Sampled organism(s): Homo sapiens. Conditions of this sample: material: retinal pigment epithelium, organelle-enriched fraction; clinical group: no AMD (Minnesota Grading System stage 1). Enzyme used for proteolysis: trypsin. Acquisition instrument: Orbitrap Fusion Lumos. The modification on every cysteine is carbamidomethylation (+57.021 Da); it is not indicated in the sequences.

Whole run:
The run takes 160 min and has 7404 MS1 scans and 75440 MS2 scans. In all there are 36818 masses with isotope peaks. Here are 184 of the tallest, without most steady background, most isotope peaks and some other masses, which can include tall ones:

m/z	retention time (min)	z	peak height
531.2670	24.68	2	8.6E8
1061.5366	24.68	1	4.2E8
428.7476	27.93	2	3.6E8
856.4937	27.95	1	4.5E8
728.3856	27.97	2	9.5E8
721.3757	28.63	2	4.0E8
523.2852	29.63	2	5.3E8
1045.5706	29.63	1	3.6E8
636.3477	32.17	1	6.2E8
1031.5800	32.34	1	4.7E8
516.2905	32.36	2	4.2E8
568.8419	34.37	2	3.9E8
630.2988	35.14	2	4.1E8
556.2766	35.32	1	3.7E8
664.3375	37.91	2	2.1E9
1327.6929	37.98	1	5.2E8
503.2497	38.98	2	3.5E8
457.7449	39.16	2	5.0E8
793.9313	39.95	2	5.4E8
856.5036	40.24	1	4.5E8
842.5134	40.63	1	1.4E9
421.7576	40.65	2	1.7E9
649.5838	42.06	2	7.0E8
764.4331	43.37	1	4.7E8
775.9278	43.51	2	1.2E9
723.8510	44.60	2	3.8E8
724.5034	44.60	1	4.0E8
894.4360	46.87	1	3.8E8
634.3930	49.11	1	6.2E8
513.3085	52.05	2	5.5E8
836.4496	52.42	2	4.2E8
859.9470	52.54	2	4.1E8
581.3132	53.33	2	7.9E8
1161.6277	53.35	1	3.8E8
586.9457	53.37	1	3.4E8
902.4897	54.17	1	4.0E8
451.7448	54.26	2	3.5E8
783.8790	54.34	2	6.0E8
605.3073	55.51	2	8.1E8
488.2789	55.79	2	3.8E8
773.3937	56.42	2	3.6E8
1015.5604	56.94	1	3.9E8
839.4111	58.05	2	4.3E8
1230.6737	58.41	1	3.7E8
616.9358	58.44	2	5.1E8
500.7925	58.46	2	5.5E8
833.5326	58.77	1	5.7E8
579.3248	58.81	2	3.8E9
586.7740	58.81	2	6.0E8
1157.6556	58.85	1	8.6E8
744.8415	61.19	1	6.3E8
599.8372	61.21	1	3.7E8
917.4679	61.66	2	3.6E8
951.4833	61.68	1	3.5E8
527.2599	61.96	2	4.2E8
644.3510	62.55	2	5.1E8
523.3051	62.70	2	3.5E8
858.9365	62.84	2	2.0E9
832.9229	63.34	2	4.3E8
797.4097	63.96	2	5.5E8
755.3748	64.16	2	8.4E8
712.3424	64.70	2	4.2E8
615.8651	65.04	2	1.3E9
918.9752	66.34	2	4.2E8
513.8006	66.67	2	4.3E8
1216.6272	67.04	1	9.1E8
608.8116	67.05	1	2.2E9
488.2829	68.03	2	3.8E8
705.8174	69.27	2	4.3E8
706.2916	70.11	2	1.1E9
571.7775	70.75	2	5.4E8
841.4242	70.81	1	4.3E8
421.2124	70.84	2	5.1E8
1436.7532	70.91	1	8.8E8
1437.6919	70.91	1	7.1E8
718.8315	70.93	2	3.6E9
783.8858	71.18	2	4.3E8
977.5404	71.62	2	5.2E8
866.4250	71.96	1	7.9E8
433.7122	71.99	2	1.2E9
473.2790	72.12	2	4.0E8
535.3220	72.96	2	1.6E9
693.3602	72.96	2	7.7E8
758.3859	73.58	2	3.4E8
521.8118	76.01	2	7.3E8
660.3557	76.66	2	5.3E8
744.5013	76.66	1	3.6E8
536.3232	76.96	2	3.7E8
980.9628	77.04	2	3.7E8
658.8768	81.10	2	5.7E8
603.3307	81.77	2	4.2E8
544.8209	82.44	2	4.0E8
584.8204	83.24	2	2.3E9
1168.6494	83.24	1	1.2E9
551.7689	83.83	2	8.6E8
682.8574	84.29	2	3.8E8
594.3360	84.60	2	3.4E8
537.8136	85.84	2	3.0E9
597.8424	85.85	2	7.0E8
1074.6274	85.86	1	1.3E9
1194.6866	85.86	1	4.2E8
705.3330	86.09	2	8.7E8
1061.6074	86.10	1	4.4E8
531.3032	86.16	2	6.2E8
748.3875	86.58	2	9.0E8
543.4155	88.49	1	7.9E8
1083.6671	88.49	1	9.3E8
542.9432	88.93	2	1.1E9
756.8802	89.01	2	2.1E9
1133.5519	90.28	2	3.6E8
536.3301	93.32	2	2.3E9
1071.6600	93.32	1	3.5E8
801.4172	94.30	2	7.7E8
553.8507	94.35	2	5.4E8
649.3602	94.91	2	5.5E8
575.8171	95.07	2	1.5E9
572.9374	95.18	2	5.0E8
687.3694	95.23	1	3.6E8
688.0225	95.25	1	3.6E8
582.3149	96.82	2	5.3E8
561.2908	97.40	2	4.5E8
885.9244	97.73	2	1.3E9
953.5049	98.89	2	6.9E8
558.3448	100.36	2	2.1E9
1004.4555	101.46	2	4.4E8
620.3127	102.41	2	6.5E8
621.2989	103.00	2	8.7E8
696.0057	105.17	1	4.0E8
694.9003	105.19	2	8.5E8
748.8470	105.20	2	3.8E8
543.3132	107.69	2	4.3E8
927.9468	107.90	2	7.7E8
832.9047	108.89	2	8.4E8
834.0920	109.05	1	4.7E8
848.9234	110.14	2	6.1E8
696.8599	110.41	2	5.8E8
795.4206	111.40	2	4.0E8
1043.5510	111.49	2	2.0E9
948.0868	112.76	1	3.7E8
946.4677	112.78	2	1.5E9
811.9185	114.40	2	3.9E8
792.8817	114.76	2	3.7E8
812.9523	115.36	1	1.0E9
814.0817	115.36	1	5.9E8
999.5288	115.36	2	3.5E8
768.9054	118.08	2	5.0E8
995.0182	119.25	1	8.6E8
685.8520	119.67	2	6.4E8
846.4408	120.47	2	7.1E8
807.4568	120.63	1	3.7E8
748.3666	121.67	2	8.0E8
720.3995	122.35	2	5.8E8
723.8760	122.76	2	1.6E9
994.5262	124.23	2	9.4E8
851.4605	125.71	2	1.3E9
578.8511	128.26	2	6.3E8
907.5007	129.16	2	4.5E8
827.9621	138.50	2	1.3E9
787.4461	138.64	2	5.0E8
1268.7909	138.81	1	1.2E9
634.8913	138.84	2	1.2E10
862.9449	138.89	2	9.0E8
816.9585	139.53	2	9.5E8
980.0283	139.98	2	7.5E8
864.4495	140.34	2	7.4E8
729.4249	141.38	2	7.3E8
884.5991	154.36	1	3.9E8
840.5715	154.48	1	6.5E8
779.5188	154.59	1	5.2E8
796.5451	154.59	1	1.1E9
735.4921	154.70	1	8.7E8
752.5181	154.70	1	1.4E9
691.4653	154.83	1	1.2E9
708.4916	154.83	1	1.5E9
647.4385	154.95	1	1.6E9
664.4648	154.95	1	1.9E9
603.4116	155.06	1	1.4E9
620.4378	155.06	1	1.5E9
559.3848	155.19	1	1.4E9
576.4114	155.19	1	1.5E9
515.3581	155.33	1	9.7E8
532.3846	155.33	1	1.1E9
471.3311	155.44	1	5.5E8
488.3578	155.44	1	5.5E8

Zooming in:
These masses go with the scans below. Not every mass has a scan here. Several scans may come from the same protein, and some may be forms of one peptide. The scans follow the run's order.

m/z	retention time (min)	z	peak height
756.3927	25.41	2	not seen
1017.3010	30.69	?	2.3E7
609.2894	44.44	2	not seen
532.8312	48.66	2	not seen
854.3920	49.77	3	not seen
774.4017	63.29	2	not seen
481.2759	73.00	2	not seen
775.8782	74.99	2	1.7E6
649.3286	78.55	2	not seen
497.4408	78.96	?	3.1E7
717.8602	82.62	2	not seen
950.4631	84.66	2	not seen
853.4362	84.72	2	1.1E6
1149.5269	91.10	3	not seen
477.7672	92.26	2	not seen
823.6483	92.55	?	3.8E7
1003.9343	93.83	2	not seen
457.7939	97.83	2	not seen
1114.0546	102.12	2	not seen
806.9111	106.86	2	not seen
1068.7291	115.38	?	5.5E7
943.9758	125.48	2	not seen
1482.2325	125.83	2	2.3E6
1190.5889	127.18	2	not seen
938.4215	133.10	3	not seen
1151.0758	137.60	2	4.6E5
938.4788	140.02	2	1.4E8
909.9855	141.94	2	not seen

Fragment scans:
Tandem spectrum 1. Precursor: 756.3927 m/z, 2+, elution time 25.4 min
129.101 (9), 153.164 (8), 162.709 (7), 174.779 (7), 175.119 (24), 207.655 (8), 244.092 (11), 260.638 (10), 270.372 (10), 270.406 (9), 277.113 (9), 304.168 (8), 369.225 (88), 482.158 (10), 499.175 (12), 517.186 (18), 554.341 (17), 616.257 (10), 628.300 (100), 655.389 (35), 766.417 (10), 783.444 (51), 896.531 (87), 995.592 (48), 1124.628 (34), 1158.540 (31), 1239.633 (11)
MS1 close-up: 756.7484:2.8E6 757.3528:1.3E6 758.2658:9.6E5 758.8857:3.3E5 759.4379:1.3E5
Marked peaks: y1+ (175.12), y3+ (369.23), y5+ (554.34), y6+ (655.39), y7+ (783.44), y8+ (896.53), y9+ (995.59), b5+ (517.19), b6+ (616.26), y7-NH3+ (766.42), b5-H2O+ (499.18), internal DQ (244.09)
Sequence: GSDQEVIQTGKPPR
Est. probability: 99%
Alternatives: none
Protein: Phosphoinositide 3-kinase regulatory subunit 4 (PIK3R4, Q99570)

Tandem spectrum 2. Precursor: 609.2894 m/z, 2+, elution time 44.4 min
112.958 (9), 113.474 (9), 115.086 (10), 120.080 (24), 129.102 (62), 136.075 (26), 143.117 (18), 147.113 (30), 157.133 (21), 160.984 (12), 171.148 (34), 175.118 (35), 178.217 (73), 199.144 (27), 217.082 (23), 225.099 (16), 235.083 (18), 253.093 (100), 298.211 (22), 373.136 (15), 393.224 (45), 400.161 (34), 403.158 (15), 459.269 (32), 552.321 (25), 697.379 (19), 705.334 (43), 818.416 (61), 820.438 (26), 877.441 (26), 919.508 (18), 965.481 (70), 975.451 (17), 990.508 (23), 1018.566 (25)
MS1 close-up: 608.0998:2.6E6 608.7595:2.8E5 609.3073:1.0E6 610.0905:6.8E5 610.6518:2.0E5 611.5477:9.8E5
Marked peaks: y1+ (175.12), y4+ (459.27), y6+ (705.33), y7+ (818.42), y8+ (965.48), b2+ (253.09), b3+ (400.16), b2-H2O+ (235.08), a2+ (225.10), F immonium (120.08)
Sequence: DHFLMDGQVR
Est. probability: 99%
Alternatives: none
Protein: Semaphorin-4B (SEMA4B, Q9NPR2)

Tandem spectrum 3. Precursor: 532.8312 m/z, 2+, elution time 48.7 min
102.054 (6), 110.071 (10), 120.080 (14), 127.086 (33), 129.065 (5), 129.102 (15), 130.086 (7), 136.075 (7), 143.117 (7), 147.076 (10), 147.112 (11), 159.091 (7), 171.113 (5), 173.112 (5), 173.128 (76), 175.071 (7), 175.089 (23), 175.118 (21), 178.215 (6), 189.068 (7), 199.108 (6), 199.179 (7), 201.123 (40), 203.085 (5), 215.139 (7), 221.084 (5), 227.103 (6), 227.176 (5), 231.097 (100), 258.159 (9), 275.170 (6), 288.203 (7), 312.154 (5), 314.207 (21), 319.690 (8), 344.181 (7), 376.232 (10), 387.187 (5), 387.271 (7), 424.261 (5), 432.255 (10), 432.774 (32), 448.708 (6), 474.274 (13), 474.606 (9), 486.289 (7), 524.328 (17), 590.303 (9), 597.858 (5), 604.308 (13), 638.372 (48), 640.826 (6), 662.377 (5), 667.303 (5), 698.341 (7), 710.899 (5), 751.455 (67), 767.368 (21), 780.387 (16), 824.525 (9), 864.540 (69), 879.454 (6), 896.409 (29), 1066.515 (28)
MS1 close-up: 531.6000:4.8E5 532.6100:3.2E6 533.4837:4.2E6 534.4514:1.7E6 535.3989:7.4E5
Marked peaks: y1+ (175.12), y2+ (288.20), y3+ (387.27), y4+ (524.33), y5+ (638.37), y5++ (319.69), y6+ (751.46), y6++ (376.23), y7+ (864.54), y7++ (432.77), b2+ (201.12), b3+ (314.21), y7-NH3++ (424.26), a2+ (173.13), internal II-CO (199.18), internal II (227.18), H immonium (110.07)
Sequence: SIILNHVIR
Est. probability: 99%
Alternatives: none
Protein: Engulfment and cell motility protein 2 (ELMO2, Q96JJ3)
Probable second peptide in the scan: AMDTLGIEYGDKER/3 at m/z 533.25, with b2+ (203.09), y3+ (432.26), y6+ (767.37), y7+ (896.41), y9+ (1066.52)

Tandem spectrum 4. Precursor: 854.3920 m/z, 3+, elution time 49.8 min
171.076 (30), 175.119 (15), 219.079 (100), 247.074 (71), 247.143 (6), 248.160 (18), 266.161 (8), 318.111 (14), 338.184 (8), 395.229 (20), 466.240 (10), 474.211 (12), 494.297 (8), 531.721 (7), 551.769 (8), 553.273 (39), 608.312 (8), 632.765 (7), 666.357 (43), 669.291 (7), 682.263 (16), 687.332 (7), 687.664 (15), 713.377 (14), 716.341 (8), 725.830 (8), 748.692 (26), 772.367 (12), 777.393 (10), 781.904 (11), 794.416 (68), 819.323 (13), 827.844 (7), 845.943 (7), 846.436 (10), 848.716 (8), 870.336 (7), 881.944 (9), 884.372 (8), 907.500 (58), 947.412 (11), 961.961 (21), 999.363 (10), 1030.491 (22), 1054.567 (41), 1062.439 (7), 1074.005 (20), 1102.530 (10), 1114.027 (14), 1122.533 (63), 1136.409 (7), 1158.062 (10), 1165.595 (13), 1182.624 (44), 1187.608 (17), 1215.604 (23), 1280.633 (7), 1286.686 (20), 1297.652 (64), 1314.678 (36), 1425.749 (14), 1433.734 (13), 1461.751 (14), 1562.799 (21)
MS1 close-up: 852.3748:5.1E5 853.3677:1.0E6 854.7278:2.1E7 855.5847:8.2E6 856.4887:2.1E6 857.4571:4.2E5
Marked peaks: y1+ (175.12), y2+ (338.18), y3+ (466.24), y4+ (553.27), y5+ (666.36), y6+ (794.42), y7+ (907.50), y8+ (1054.57), y9+ (1182.62), y10+ (1297.65), y11+ (1425.75), y11++ (713.38), y12+ (1562.80), y12++ (781.90), y13++ (846.44), y14++ (881.94), y15++ (961.96), y16++ (1030.49), y17++ (1074.01), y18++ (1122.53), y18+++ (748.69), y19++ (1158.06), y19+++ (772.37), b2+ (247.07), b3+ (318.11), b9+ (999.36), b11++ (632.77), b14++ (827.84), b15++ (884.37), y6-NH3+ (777.39), y9-NH3+ (1165.60), y10-NH3+ (1280.63), y18-NH3++ (1114.03), b14-NH3++ (819.32), a2+ (219.08), precursor-NH3+++ (848.72), internal HK (266.16), internal PSHCAE (682.26)
Sequence: DMAPSHCAEHKDQFLQLSQYR
Est. probability: 99%
Alternatives: none
Protein: GDH/6PGL endoplasmic bifunctional protein (H6PD, O95479)
Probable second peptide in the scan: VFEGNRPTNSIVFTK/2 at m/z 854.95, with b2+ (247.14), y2+ (248.16), y3+ (395.23), y4+ (494.30), b10+ (1102.53), b11+ (1215.60), b12+ (1314.68), b13+ (1461.75)

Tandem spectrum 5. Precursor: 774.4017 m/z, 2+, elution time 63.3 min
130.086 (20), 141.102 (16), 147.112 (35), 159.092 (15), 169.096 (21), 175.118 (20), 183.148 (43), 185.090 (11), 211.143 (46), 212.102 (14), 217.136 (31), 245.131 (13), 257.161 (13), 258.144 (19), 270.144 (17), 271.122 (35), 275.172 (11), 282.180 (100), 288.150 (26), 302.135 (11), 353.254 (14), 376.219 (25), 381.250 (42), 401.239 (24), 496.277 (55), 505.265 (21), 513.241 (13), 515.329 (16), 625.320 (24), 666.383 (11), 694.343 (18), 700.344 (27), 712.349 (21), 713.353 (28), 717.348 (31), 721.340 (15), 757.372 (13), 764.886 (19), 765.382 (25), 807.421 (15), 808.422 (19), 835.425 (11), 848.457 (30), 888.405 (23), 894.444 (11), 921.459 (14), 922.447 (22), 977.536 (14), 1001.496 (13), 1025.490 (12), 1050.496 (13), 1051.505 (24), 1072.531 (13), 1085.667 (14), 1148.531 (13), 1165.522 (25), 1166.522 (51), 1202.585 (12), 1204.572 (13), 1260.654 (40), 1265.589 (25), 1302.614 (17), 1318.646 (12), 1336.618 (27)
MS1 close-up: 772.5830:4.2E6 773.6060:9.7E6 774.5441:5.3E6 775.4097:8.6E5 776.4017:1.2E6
Marked peaks: y1+ (175.12), y8+ (848.46), y12+ (1260.65), b2+ (288.15), b6+ (700.34), b10+ (1072.53), b2-H2O+ (270.14), b2-NH3+ (271.12)
Sequence: MRPSLDAGFPTVTR
Est. probability: 90%
Alternatives: none
Protein: SH3 and multiple ankyrin repeat domains protein 2 (SHANK2, Q9UPX8)

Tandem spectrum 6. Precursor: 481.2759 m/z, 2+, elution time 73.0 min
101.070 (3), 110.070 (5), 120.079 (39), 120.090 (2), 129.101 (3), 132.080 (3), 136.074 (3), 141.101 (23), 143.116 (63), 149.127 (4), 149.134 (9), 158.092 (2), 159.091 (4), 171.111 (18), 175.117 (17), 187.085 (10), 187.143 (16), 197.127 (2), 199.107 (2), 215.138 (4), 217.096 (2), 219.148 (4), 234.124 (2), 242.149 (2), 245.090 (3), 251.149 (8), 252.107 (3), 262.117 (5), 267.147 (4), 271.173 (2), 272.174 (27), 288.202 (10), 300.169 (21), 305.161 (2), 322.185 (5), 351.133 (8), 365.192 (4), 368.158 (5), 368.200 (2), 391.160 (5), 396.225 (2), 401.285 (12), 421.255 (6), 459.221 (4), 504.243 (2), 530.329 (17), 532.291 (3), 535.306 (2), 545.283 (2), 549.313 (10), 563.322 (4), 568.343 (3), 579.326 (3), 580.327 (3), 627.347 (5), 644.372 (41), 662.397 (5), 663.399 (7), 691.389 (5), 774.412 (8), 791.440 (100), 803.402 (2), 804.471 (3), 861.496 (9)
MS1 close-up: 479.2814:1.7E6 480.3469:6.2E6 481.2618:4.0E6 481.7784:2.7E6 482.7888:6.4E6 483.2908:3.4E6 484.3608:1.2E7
Marked peaks: y1+ (175.12), y2+ (288.20), y3+ (401.29), y4+ (530.33), y5+ (644.37), y6+ (791.44), y6++ (396.23), b2+ (171.11), y1-NH3+ (158.09), y2-NH3+ (271.17), y5-NH3+ (627.35), y6-NH3+ (774.41), b3-H2O+ (300.17), a2+ (143.12), internal FN-CO (234.12), internal FN (262.12), internal FNE (391.16), internal FNEI (504.24), F immonium (120.08)
Sequence: AVFNEILR
Est. probability: 99%
Alternatives: none
Protein: HCLS1-binding protein 3 (HS1BP3, Q53T59)

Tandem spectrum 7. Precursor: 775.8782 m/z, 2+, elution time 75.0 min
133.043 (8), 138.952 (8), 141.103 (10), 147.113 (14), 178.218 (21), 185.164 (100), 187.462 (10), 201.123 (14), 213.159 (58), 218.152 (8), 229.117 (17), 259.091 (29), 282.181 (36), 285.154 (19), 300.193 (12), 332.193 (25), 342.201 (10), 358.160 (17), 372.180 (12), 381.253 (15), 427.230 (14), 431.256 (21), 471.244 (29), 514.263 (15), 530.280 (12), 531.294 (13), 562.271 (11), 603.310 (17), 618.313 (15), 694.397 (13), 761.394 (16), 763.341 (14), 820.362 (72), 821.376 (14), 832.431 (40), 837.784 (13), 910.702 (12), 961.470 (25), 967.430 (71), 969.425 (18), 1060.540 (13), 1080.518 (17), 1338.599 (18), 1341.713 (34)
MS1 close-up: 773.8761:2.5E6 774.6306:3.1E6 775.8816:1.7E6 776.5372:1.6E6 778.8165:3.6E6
Marked peaks: y1+ (147.11), y2+ (218.15), y3+ (332.19), y4+ (431.26), y6+ (603.31), y7+ (763.34), y8+ (820.36), y9+ (967.43), y10+ (1080.52), y12+ (1338.60), b2+ (213.16), b3+ (342.20), b4+ (471.24), y2-NH3+ (201.12), a2+ (185.16), internal VE (229.12), internal EE (259.09), internal VNA (285.15), internal VEE (358.16), internal EEL (372.18), C(cam) immonium (133.04)
Sequence: IVEELFGCGDVNAK
Est. probability: 99%
Alternatives: none
Protein: KN motif and ankyrin repeat domain-containing protein 1 (KANK1, Q14678)

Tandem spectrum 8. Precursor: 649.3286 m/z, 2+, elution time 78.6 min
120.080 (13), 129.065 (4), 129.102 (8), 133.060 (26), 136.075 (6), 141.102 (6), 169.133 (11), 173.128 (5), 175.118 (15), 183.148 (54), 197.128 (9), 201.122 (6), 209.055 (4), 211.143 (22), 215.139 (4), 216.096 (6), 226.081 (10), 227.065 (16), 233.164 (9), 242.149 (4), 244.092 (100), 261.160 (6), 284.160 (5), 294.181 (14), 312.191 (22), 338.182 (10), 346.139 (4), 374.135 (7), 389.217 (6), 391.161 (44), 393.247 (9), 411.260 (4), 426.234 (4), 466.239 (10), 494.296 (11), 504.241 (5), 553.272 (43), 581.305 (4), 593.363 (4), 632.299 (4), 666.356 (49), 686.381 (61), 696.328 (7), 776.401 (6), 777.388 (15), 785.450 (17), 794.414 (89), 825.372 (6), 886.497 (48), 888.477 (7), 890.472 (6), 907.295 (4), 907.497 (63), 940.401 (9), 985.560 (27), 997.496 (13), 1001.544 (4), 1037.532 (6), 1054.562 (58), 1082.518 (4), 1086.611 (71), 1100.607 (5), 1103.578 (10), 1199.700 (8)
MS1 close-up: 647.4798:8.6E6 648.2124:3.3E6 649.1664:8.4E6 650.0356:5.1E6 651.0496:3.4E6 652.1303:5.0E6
Against scan 4, the neutral mass is about 1263.51 Da lighter. Recurring here: that scan's y1+, y2+, y3+, y4+, y5+, y6+, y7+ and y8+.
Marked peaks: y1+ (175.12), y2+ (338.18), y3+ (466.24), y4+ (553.27), y5+ (666.36), y6+ (794.41), y7+ (907.50), y8+ (1054.56), b2+ (244.09), b3+ (391.16), b4+ (504.24), b5+ (632.30), y6-H2O+ (776.40), y6-NH3+ (777.39), y7-NH3+ (890.47), y8-NH3+ (1037.53), b2-H2O+ (226.08), b2-NH3+ (227.07), b3-NH3+ (374.14), a2+ (216.10), internal LS-CO (173.13), internal LS (201.12), internal FL-CO (233.16), internal LQ (242.15), internal FL (261.16), internal QFL (389.22), F immonium (120.08), Y immonium (136.08)
Sequence: DQFLQLSQYR
Est. probability: 99%
Alternatives: none
Protein: GDH/6PGL endoplasmic bifunctional protein (H6PD, O95479)
Probable second peptide in the scan: KVPGVTAIELDEDTGTFR/3 at m/z 650.00, with y5+ (581.31), y6+ (696.33), y7+ (825.37), y8+ (940.40)

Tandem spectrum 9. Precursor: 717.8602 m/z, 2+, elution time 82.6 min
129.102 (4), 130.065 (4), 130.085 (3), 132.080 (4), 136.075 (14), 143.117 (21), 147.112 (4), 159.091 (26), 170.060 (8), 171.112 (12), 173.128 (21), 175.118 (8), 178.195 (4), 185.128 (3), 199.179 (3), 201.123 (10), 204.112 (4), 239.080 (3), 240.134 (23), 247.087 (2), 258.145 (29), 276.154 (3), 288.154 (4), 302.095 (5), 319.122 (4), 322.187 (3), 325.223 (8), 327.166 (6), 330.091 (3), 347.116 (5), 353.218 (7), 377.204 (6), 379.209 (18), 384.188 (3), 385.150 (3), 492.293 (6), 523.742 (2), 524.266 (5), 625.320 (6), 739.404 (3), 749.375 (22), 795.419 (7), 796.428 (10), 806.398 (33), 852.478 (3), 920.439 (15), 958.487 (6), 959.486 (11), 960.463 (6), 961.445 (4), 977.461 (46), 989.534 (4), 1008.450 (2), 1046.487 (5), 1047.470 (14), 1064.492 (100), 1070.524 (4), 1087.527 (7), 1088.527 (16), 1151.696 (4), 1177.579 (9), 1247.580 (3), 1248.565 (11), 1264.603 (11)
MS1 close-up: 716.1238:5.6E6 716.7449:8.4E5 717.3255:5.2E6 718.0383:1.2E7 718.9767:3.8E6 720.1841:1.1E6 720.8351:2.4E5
Marked peaks: y1+ (175.12), y2+ (322.19), y3+ (379.21), y4+ (492.29), y6+ (749.38), y7+ (806.40), y8+ (920.44), y9+ (977.46), y10+ (1064.49), y11+ (1177.58), y12+ (1264.60), b2+ (171.11), b3+ (258.15), y10-H2O+ (1046.49), y10-NH3+ (1047.47), y10-H2O++ (523.74), y12-NH3+ (1247.58), b3-H2O+ (240.13), b4-H2O+ (353.22), a2+ (143.12), internal LS-CO (173.13), internal LS (201.12), internal SIS (288.15)
Sequence: GLSISGNGPCLGFR
Est. probability: 99%
Alternatives: none
Protein: Long-chain-fatty-acid--CoA ligase 6 (ACSL6, Q9UKU0)
Probable second peptide in the scan: WCEYGLTFTEK/2 at m/z 717.32, with y1+ (147.11), y2+ (276.15), b2+ (347.12), y3+ (377.20), y5+ (625.32), y7+ (795.42), y8+ (958.49), y9+ (1087.53)

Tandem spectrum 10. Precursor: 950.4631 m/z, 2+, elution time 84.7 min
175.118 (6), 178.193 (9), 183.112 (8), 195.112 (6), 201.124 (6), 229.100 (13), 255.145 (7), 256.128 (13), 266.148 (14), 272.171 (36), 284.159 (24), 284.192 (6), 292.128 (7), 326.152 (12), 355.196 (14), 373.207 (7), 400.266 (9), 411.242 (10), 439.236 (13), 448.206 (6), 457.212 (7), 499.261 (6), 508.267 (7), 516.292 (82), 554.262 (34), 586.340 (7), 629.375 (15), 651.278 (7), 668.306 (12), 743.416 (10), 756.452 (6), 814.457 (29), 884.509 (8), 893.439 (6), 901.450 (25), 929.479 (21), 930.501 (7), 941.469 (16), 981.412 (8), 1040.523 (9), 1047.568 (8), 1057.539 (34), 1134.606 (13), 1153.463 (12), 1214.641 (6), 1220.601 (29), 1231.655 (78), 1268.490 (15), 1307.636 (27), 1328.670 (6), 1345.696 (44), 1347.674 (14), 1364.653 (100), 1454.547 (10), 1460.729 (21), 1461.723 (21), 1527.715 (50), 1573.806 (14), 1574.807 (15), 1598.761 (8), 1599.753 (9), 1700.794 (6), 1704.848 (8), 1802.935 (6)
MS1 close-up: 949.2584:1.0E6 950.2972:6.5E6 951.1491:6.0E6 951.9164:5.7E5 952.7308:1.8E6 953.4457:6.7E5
Marked peaks: y1+ (175.12), y2+ (272.17), y4+ (516.29), y5+ (629.38), y6+ (743.42), y7+ (814.46), y8+ (929.48), y9+ (1057.54), y10+ (1220.60), y11+ (1307.64), y12+ (1364.65), y13+ (1527.72), y14+ (1598.76), b2+ (201.12), b4+ (373.21), y2-NH3+ (255.15), y4-NH3+ (499.26), b2-H2O+ (183.11), b3-H2O+ (284.16), b4-H2O+ (355.20), internal YQ (292.13), y14+ iso1 (1599.75)
Sequence: VTTAYGSYQDANIPFPR
Est. probability: 99%
Alternatives: none
Protein: GATOR2 complex protein WDR59 (WDR59, Q6PJI9)
Probable second peptide in the scan: LGIYDADGDGDFDVDDAK/2 at m/z 950.91, with y4+ (448.21), y9+ (981.41), y11+ (1153.46), y12+ (1268.49), y14+ (1454.55)

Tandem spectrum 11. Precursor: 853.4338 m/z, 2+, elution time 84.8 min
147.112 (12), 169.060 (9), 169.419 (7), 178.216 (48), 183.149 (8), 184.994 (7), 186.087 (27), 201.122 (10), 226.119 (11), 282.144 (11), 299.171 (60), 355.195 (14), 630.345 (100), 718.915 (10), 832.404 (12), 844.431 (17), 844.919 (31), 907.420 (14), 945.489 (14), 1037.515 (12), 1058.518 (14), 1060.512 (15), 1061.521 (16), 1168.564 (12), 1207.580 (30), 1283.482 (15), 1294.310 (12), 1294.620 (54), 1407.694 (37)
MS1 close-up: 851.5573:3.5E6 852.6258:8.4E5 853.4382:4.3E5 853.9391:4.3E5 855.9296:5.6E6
Marked peaks: y1+ (147.11), y5+ (630.35), y7+ (832.40), y8+ (945.49), y9+ (1060.51), y10+ (1207.58), y11+ (1294.62), y12+ (1407.69), b2+ (186.09), b3+ (299.17), b2-NH3+ (169.06), b3-NH3+ (282.14), b10-H2O+ (1058.52), precursor-H2O++ (844.43), precursor-NH3++ (844.92), internal LS (201.12), internal PEK (355.20), y9+ iso1 (1061.52)
Sequence: QGILSFDLSDPEKEK
Est. probability: 99%
Alternatives: none
Protein: Trafficking protein particle complex subunit 11 (TRAPPC11, Q7Z392)

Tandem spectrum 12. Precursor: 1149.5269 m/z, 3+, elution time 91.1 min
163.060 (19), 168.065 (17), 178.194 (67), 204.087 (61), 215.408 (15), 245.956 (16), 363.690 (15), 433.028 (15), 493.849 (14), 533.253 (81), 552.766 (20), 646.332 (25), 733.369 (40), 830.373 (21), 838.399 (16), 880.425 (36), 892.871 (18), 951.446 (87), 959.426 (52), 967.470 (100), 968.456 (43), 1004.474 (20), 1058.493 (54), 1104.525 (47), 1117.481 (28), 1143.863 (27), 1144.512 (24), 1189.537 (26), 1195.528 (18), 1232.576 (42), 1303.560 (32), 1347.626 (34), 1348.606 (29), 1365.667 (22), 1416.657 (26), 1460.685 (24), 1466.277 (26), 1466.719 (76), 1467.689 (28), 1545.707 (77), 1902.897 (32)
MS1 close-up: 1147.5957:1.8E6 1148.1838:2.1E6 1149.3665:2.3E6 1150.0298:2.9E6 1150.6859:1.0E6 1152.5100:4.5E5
Marked peaks: y4+ (533.25), y5+ (646.33), y6+ (733.37), y7+ (880.43), y8+ (967.47), y9+ (1104.53), y9++ (552.77), y10+ (1232.58), y11+ (1347.63), y12+ (1460.69), y14++ (838.40), y16++ (951.45), b7+ (830.37), b8+ (959.43), b9+ (1058.49), b10+ (1189.54), b11+ (1303.56), b12+ (1416.66), b13+ (1545.71), b23-H2O++ (1348.61), precursor-NH3+++ (1143.86)
Sequence: VSNTQYHEVMNLEPENTLDQHSFSLPTCR
Est. probability: 99%
Alternatives: none
Protein: Centromere/kinetochore protein zw10 homolog (ZW10, O43264)

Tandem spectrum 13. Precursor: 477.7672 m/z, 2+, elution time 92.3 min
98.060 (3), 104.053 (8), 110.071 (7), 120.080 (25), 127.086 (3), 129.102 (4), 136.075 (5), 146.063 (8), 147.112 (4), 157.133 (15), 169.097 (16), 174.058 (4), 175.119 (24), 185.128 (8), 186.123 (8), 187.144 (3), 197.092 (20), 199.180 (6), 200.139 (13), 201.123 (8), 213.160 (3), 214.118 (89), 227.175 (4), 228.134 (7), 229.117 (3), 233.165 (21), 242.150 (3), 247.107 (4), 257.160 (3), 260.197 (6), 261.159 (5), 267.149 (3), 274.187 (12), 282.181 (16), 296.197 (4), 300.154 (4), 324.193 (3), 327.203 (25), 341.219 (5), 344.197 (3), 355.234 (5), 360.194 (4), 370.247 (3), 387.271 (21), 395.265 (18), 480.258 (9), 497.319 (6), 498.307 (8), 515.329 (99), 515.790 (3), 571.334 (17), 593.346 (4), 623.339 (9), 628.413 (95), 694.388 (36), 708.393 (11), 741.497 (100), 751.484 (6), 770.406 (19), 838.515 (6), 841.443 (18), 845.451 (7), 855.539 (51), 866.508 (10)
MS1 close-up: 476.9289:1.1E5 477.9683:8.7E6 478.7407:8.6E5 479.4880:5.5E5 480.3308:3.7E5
Marked peaks: y1+ (147.11), y2+ (260.20), y5+ (623.34), y6+ (770.41), y7+ (841.44), b2+ (185.13), y1-H2O+ (129.10), a2+ (157.13), F immonium (120.08)
Sequence: IAFFSELK
Est. probability: 75%
Alternatives: none
Protein: Trafficking protein particle complex subunit 11 (TRAPPC11, Q7Z392), if the peptide is right
Probable second peptide in the scan: VNLLQIVR/2 at m/z 477.81, with y1+ (175.12), b2+ (214.12), y2+ (274.19), b3+ (327.20), y3+ (387.27), y4+ (515.33), y5+ (628.41), y6+ (741.50), y7+ (855.54)

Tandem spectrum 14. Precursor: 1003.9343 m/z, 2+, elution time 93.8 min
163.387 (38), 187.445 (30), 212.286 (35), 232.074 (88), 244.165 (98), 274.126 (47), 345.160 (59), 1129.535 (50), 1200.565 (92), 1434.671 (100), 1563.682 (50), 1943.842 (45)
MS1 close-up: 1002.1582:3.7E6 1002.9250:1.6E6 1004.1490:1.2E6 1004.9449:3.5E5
Marked peaks: y2+ (244.17), y9+ (1129.54), y10+ (1200.57), b2+ (232.07)
Sequence: ACMDDTIAYMNNYSIPK
Est. probability: 90%
Alternatives: none
Protein: Cyclic nucleotide-gated channel beta-3 (CNGB3, Q9NQW8)

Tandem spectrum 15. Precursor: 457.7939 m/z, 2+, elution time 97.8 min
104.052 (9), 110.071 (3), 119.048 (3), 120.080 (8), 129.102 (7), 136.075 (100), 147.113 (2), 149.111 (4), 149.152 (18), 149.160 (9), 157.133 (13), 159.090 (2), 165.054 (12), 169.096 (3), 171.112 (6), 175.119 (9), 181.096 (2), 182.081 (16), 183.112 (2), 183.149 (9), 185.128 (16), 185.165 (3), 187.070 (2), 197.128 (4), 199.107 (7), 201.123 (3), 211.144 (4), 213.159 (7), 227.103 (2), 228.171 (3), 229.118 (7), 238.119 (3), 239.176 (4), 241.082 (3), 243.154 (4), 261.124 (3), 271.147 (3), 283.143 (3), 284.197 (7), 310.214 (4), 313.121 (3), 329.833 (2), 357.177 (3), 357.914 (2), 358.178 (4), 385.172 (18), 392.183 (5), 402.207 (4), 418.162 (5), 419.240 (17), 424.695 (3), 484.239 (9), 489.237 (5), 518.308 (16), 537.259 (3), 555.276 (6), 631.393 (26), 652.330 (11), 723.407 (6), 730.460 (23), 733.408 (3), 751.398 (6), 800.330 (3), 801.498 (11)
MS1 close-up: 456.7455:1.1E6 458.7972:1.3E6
Marked peaks: y1+ (175.12), y3+ (419.24), y4+ (518.31), y5+ (631.39), y6+ (730.46), y7+ (801.50), b2+ (185.13), b3+ (284.20), a2+ (157.13), internal LVP (310.21), F immonium (120.08)
Sequence: LAVLVPFR
Est. probability: 99%
Alternatives: none
Protein: Beta-1,4-galactosyltransferase 7 (B4GALT7, Q9UBV7)

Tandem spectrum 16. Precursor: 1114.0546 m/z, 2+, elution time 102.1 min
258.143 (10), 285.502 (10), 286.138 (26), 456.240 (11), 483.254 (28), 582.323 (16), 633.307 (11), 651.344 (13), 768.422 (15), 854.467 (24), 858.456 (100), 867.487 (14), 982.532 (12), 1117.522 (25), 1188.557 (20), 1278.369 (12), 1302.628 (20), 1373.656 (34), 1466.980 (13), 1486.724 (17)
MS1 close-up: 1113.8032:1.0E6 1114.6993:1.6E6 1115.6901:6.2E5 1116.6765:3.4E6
Marked peaks: y5+ (633.31), y7+ (858.46), y10+ (1117.52), y11+ (1188.56), y12+ (1302.63), y13+ (1373.66), y14+ (1486.72), b3+ (286.14), b8+ (854.47), a3+ (258.14)
Sequence: DGLLDLNIANAGSDPKDLEEK
Est. probability: 90%
Alternatives: none
Protein: Cyclic nucleotide-gated channel alpha-1 (CNGA1, P29973)

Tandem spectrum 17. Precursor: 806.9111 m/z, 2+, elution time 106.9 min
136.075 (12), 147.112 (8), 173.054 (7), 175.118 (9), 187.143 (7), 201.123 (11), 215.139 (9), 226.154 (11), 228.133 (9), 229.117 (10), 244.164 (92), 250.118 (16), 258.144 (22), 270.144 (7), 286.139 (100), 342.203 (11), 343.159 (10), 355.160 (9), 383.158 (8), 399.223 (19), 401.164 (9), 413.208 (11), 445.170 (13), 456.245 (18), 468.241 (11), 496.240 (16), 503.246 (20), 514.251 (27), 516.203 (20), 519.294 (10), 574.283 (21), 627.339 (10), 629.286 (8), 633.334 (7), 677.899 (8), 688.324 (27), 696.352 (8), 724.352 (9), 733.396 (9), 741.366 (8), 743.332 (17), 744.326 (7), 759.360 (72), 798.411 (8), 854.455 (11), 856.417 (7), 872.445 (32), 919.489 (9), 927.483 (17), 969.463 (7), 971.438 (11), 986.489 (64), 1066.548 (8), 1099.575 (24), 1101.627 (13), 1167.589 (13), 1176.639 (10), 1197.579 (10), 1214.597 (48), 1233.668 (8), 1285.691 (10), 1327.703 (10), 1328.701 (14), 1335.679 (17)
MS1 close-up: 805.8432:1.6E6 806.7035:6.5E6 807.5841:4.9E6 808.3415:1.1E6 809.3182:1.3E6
Relative to scan 16, this peptide measures about 614.29 Da lighter. Recurring here: that scan's b3+ and b8+. Shifted by that mass: that scan's y7+ to 244.16 (y2+ here), y10+ to 503.25 (y5+ here), y11+ to 574.28 (y6+ here), y13+ to 759.36 (y8+ here), y14+ to 872.45 (y9+ here).
Marked peaks: y1+ (147.11), y2+ (244.16), y5+ (503.25), y6+ (574.28), y7+ (688.32), y8+ (759.36), y9+ (872.45), y10+ (986.49), y11+ (1099.58), y12+ (1214.60), b2+ (173.05), b3+ (286.14), b4+ (399.22), b5+ (514.25), b6+ (627.34), b7+ (741.37), b8+ (854.46), b12+ (1167.59), y2-H2O+ (226.15), y10-NH3+ (969.46), y12-NH3+ (1197.58), b5-H2O+ (496.24), b7-NH3+ (724.35), a3+ (258.14), internal LD-CO (201.12), internal LN (228.13), internal LD (229.12), internal LLD (342.20), internal DLN (343.16), internal LDLN (456.25)
Sequence: DGLLDLNIANAGSDPK
Est. probability: 99%
Alternatives: none
Protein: Cyclic nucleotide-gated channel alpha-1 (CNGA1, P29973)

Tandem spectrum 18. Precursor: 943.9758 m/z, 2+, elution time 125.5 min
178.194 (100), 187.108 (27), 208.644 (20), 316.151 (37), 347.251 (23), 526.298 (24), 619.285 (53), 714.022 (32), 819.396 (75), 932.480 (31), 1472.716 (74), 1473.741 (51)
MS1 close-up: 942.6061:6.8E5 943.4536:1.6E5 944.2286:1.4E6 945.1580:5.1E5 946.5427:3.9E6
Marked peaks: y5+ (619.29), y7+ (819.40), y8+ (932.48), y13+ (1472.72), b2+ (187.11), internal SID (316.15)
Sequence: VSIDPESNIISIWNN(+0.98)GK
Est. probability: 75%
Alternatives: VSIDPESNIISIWN(+0.98)NGK 15%
Too few site-determining ions to place the modification firmly.
Protein: DNA topoisomerase 2-beta (TOP2B, Q02880)

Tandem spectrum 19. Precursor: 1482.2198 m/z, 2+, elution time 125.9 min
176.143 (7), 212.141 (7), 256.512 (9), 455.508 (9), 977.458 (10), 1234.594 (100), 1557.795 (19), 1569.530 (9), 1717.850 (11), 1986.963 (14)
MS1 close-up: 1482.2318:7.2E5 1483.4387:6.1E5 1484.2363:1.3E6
Marked peaks: y11+ (1234.59), y14+ (1557.80), y15+ (1717.85), y18+ (1986.96), b10+ (977.46)
Sequence: SSTPAIFASDPATCPIIPGCETTIEISK
Est. probability: 60%
Alternatives: none
Protein: Multiple PDZ domain protein (MPDZ, O75970), if the peptide is right

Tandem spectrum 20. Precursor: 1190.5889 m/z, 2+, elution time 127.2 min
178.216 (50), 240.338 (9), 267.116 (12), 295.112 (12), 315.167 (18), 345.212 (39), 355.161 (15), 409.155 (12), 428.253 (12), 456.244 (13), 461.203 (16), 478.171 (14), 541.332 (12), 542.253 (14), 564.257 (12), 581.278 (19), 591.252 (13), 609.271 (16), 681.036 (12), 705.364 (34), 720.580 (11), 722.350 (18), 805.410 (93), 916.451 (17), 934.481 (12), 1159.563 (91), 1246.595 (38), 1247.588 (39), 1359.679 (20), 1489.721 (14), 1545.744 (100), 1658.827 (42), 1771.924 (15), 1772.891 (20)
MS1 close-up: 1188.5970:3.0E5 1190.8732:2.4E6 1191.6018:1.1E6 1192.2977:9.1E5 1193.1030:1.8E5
Marked peaks: y3+ (345.21), y7+ (805.41), y10+ (1159.56), y11+ (1246.60), y12+ (1359.68), y14+ (1545.74), y15+ (1658.83), y16+ (1771.92), b2+ (295.11), b3+ (409.16), b5+ (609.27), b6+ (722.35), y4-H2O+ (456.24), y17-NH3++ (934.48), b4-H2O+ (478.17), a2+ (267.12), a5+ (581.28), internal NSL (315.17), internal PEQ (355.16), internal NSLL (428.25), internal PSFE (461.20)
Sequence: YMNSLLIGELSPEQPSFEPTK
Est. probability: 99%
Alternatives: none
Protein: Acyl-CoA (8-3)-desaturase (FADS1, O60427)

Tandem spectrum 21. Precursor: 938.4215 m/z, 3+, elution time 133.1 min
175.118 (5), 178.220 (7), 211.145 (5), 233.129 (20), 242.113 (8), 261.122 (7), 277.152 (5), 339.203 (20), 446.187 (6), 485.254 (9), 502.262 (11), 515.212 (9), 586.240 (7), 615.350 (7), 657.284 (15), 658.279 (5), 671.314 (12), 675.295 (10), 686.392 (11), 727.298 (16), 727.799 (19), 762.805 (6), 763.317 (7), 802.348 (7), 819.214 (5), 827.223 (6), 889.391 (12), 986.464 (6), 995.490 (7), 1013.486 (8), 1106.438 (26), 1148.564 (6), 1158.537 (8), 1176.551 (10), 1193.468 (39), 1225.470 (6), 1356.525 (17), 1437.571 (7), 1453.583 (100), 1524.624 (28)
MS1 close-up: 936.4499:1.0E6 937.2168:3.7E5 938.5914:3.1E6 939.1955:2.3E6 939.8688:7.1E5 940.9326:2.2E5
Marked peaks: none made
Sequence: none found

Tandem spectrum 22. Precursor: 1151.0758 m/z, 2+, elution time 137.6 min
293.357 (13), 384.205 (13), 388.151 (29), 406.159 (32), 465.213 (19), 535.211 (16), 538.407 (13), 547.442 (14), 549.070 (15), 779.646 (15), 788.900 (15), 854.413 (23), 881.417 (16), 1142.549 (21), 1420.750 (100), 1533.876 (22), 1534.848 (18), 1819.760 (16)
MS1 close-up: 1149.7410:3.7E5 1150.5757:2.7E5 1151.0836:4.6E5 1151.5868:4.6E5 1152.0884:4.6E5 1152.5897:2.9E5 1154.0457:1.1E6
Marked peaks: y4+ (465.21), y7+ (854.41), y12+ (1420.75), b3+ (406.16), b7+ (881.42), b3-H2O+ (388.15), b4-H2O+ (535.21), b13-H2O++ (788.90), precursor-NH3++ (1142.55)
Sequence: EFEFSQLPLKVEFLECSAK
Est. probability: 60%
Alternatives: none
Protein: Signal recognition particle receptor subunit beta (SRPRB, Q9Y5M8), if the peptide is right

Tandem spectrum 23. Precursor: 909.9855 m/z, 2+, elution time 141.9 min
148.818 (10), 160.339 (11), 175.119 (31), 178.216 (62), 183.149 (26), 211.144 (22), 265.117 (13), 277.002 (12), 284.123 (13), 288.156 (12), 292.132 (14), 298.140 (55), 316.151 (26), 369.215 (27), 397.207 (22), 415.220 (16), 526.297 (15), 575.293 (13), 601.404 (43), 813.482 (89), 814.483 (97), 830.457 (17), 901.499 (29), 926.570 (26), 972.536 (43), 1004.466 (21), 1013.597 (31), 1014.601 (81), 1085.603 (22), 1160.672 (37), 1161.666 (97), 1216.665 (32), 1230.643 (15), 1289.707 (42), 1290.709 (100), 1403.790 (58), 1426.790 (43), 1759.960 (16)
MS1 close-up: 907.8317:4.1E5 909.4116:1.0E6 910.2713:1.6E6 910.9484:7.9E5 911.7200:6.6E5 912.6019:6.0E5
Marked peaks: y5+ (575.29), y8+ (830.46), y9+ (901.50), y10+ (972.54), y11+ (1085.60), y12+ (1216.67), y14+ (1426.79), b3+ (292.13)
Sequence: AGYTPIMLAALAAVEAEK
Est. probability: 90%
Alternatives: none
Protein: KN motif and ankyrin repeat domain-containing protein 1 (KANK1, Q14678)
Probable second peptide in the scan: LDSVIEFSIPDSLLIR/2 at m/z 909.00, with y1+ (175.12), b3+ (316.15), b4+ (415.22), y5+ (601.40), y7+ (813.48), y8+ (926.57), y9+ (1013.60), y10+ (1160.67), y11+ (1289.71)

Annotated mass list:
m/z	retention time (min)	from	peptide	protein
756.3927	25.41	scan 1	GSDQEVIQTGKPPR	PIK3R4
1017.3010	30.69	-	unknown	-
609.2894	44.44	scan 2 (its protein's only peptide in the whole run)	DHFLMDGQVR	SEMA4B (rests on one peptide)
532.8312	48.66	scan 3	SIILNHVIR	ELMO2
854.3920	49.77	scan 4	DMAPSHCAEHKDQFLQLSQYR	H6PD
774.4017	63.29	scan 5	MRPSLDAGFPTVTR	SHANK2
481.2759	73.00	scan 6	AVFNEILR	HS1BP3
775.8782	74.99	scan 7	IVEELFGCGDVNAK	KANK1
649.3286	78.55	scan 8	DQFLQLSQYR	H6PD
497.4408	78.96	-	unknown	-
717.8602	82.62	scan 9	GLSISGNGPCLGFR	ACSL6
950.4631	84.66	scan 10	VTTAYGSYQDANIPFPR	WDR59
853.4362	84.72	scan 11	QGILSFDLSDPEKEK	TRAPPC11
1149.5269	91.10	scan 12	VSNTQYHEVMNLEPENTLDQHSFSLPTCR	ZW10
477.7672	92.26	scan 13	IAFFSELK (uncertain)	TRAPPC11, if the peptide is right
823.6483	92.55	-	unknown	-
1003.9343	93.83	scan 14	ACMDDTIAYMNNYSIPK	CNGB3
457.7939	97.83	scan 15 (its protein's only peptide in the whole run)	LAVLVPFR	B4GALT7 (rests on one peptide)
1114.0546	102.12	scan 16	DGLLDLNIANAGSDPKDLEEK	CNGA1
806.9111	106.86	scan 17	DGLLDLNIANAGSDPK	CNGA1
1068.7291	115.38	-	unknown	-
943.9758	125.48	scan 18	VSIDPESNIISIWNN(+0.98)GK (site uncertain)	TOP2B
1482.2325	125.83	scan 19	SSTPAIFASDPATCPIIPGCETTIEISK (uncertain)	MPDZ, if the peptide is right
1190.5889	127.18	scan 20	YMNSLLIGELSPEQPSFEPTK	FADS1
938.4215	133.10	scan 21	unknown	-
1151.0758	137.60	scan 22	EFEFSQLPLKVEFLECSAK (uncertain)	SRPRB, if the peptide is right
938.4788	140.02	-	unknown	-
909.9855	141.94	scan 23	AGYTPIMLAALAAVEAEK	KANK1

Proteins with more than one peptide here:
- Scans 4 and 8: 2 peptides of GDH/6PGL endoplasmic bifunctional protein (H6PD, O95479). These scans cover residues 89-109 of its 791 residues.
- Scans 7 and 23: 2 peptides of KN motif and ankyrin repeat domain-containing protein 1 (KANK1, Q14678). These scans cover residues 1195-1212 and 1216-1229 of its 1352 residues.
- Scans 16 and 17: 2 peptides of Cyclic nucleotide-gated channel alpha-1 (CNGA1, P29973). These scans cover residues 602-622 of its 686 residues.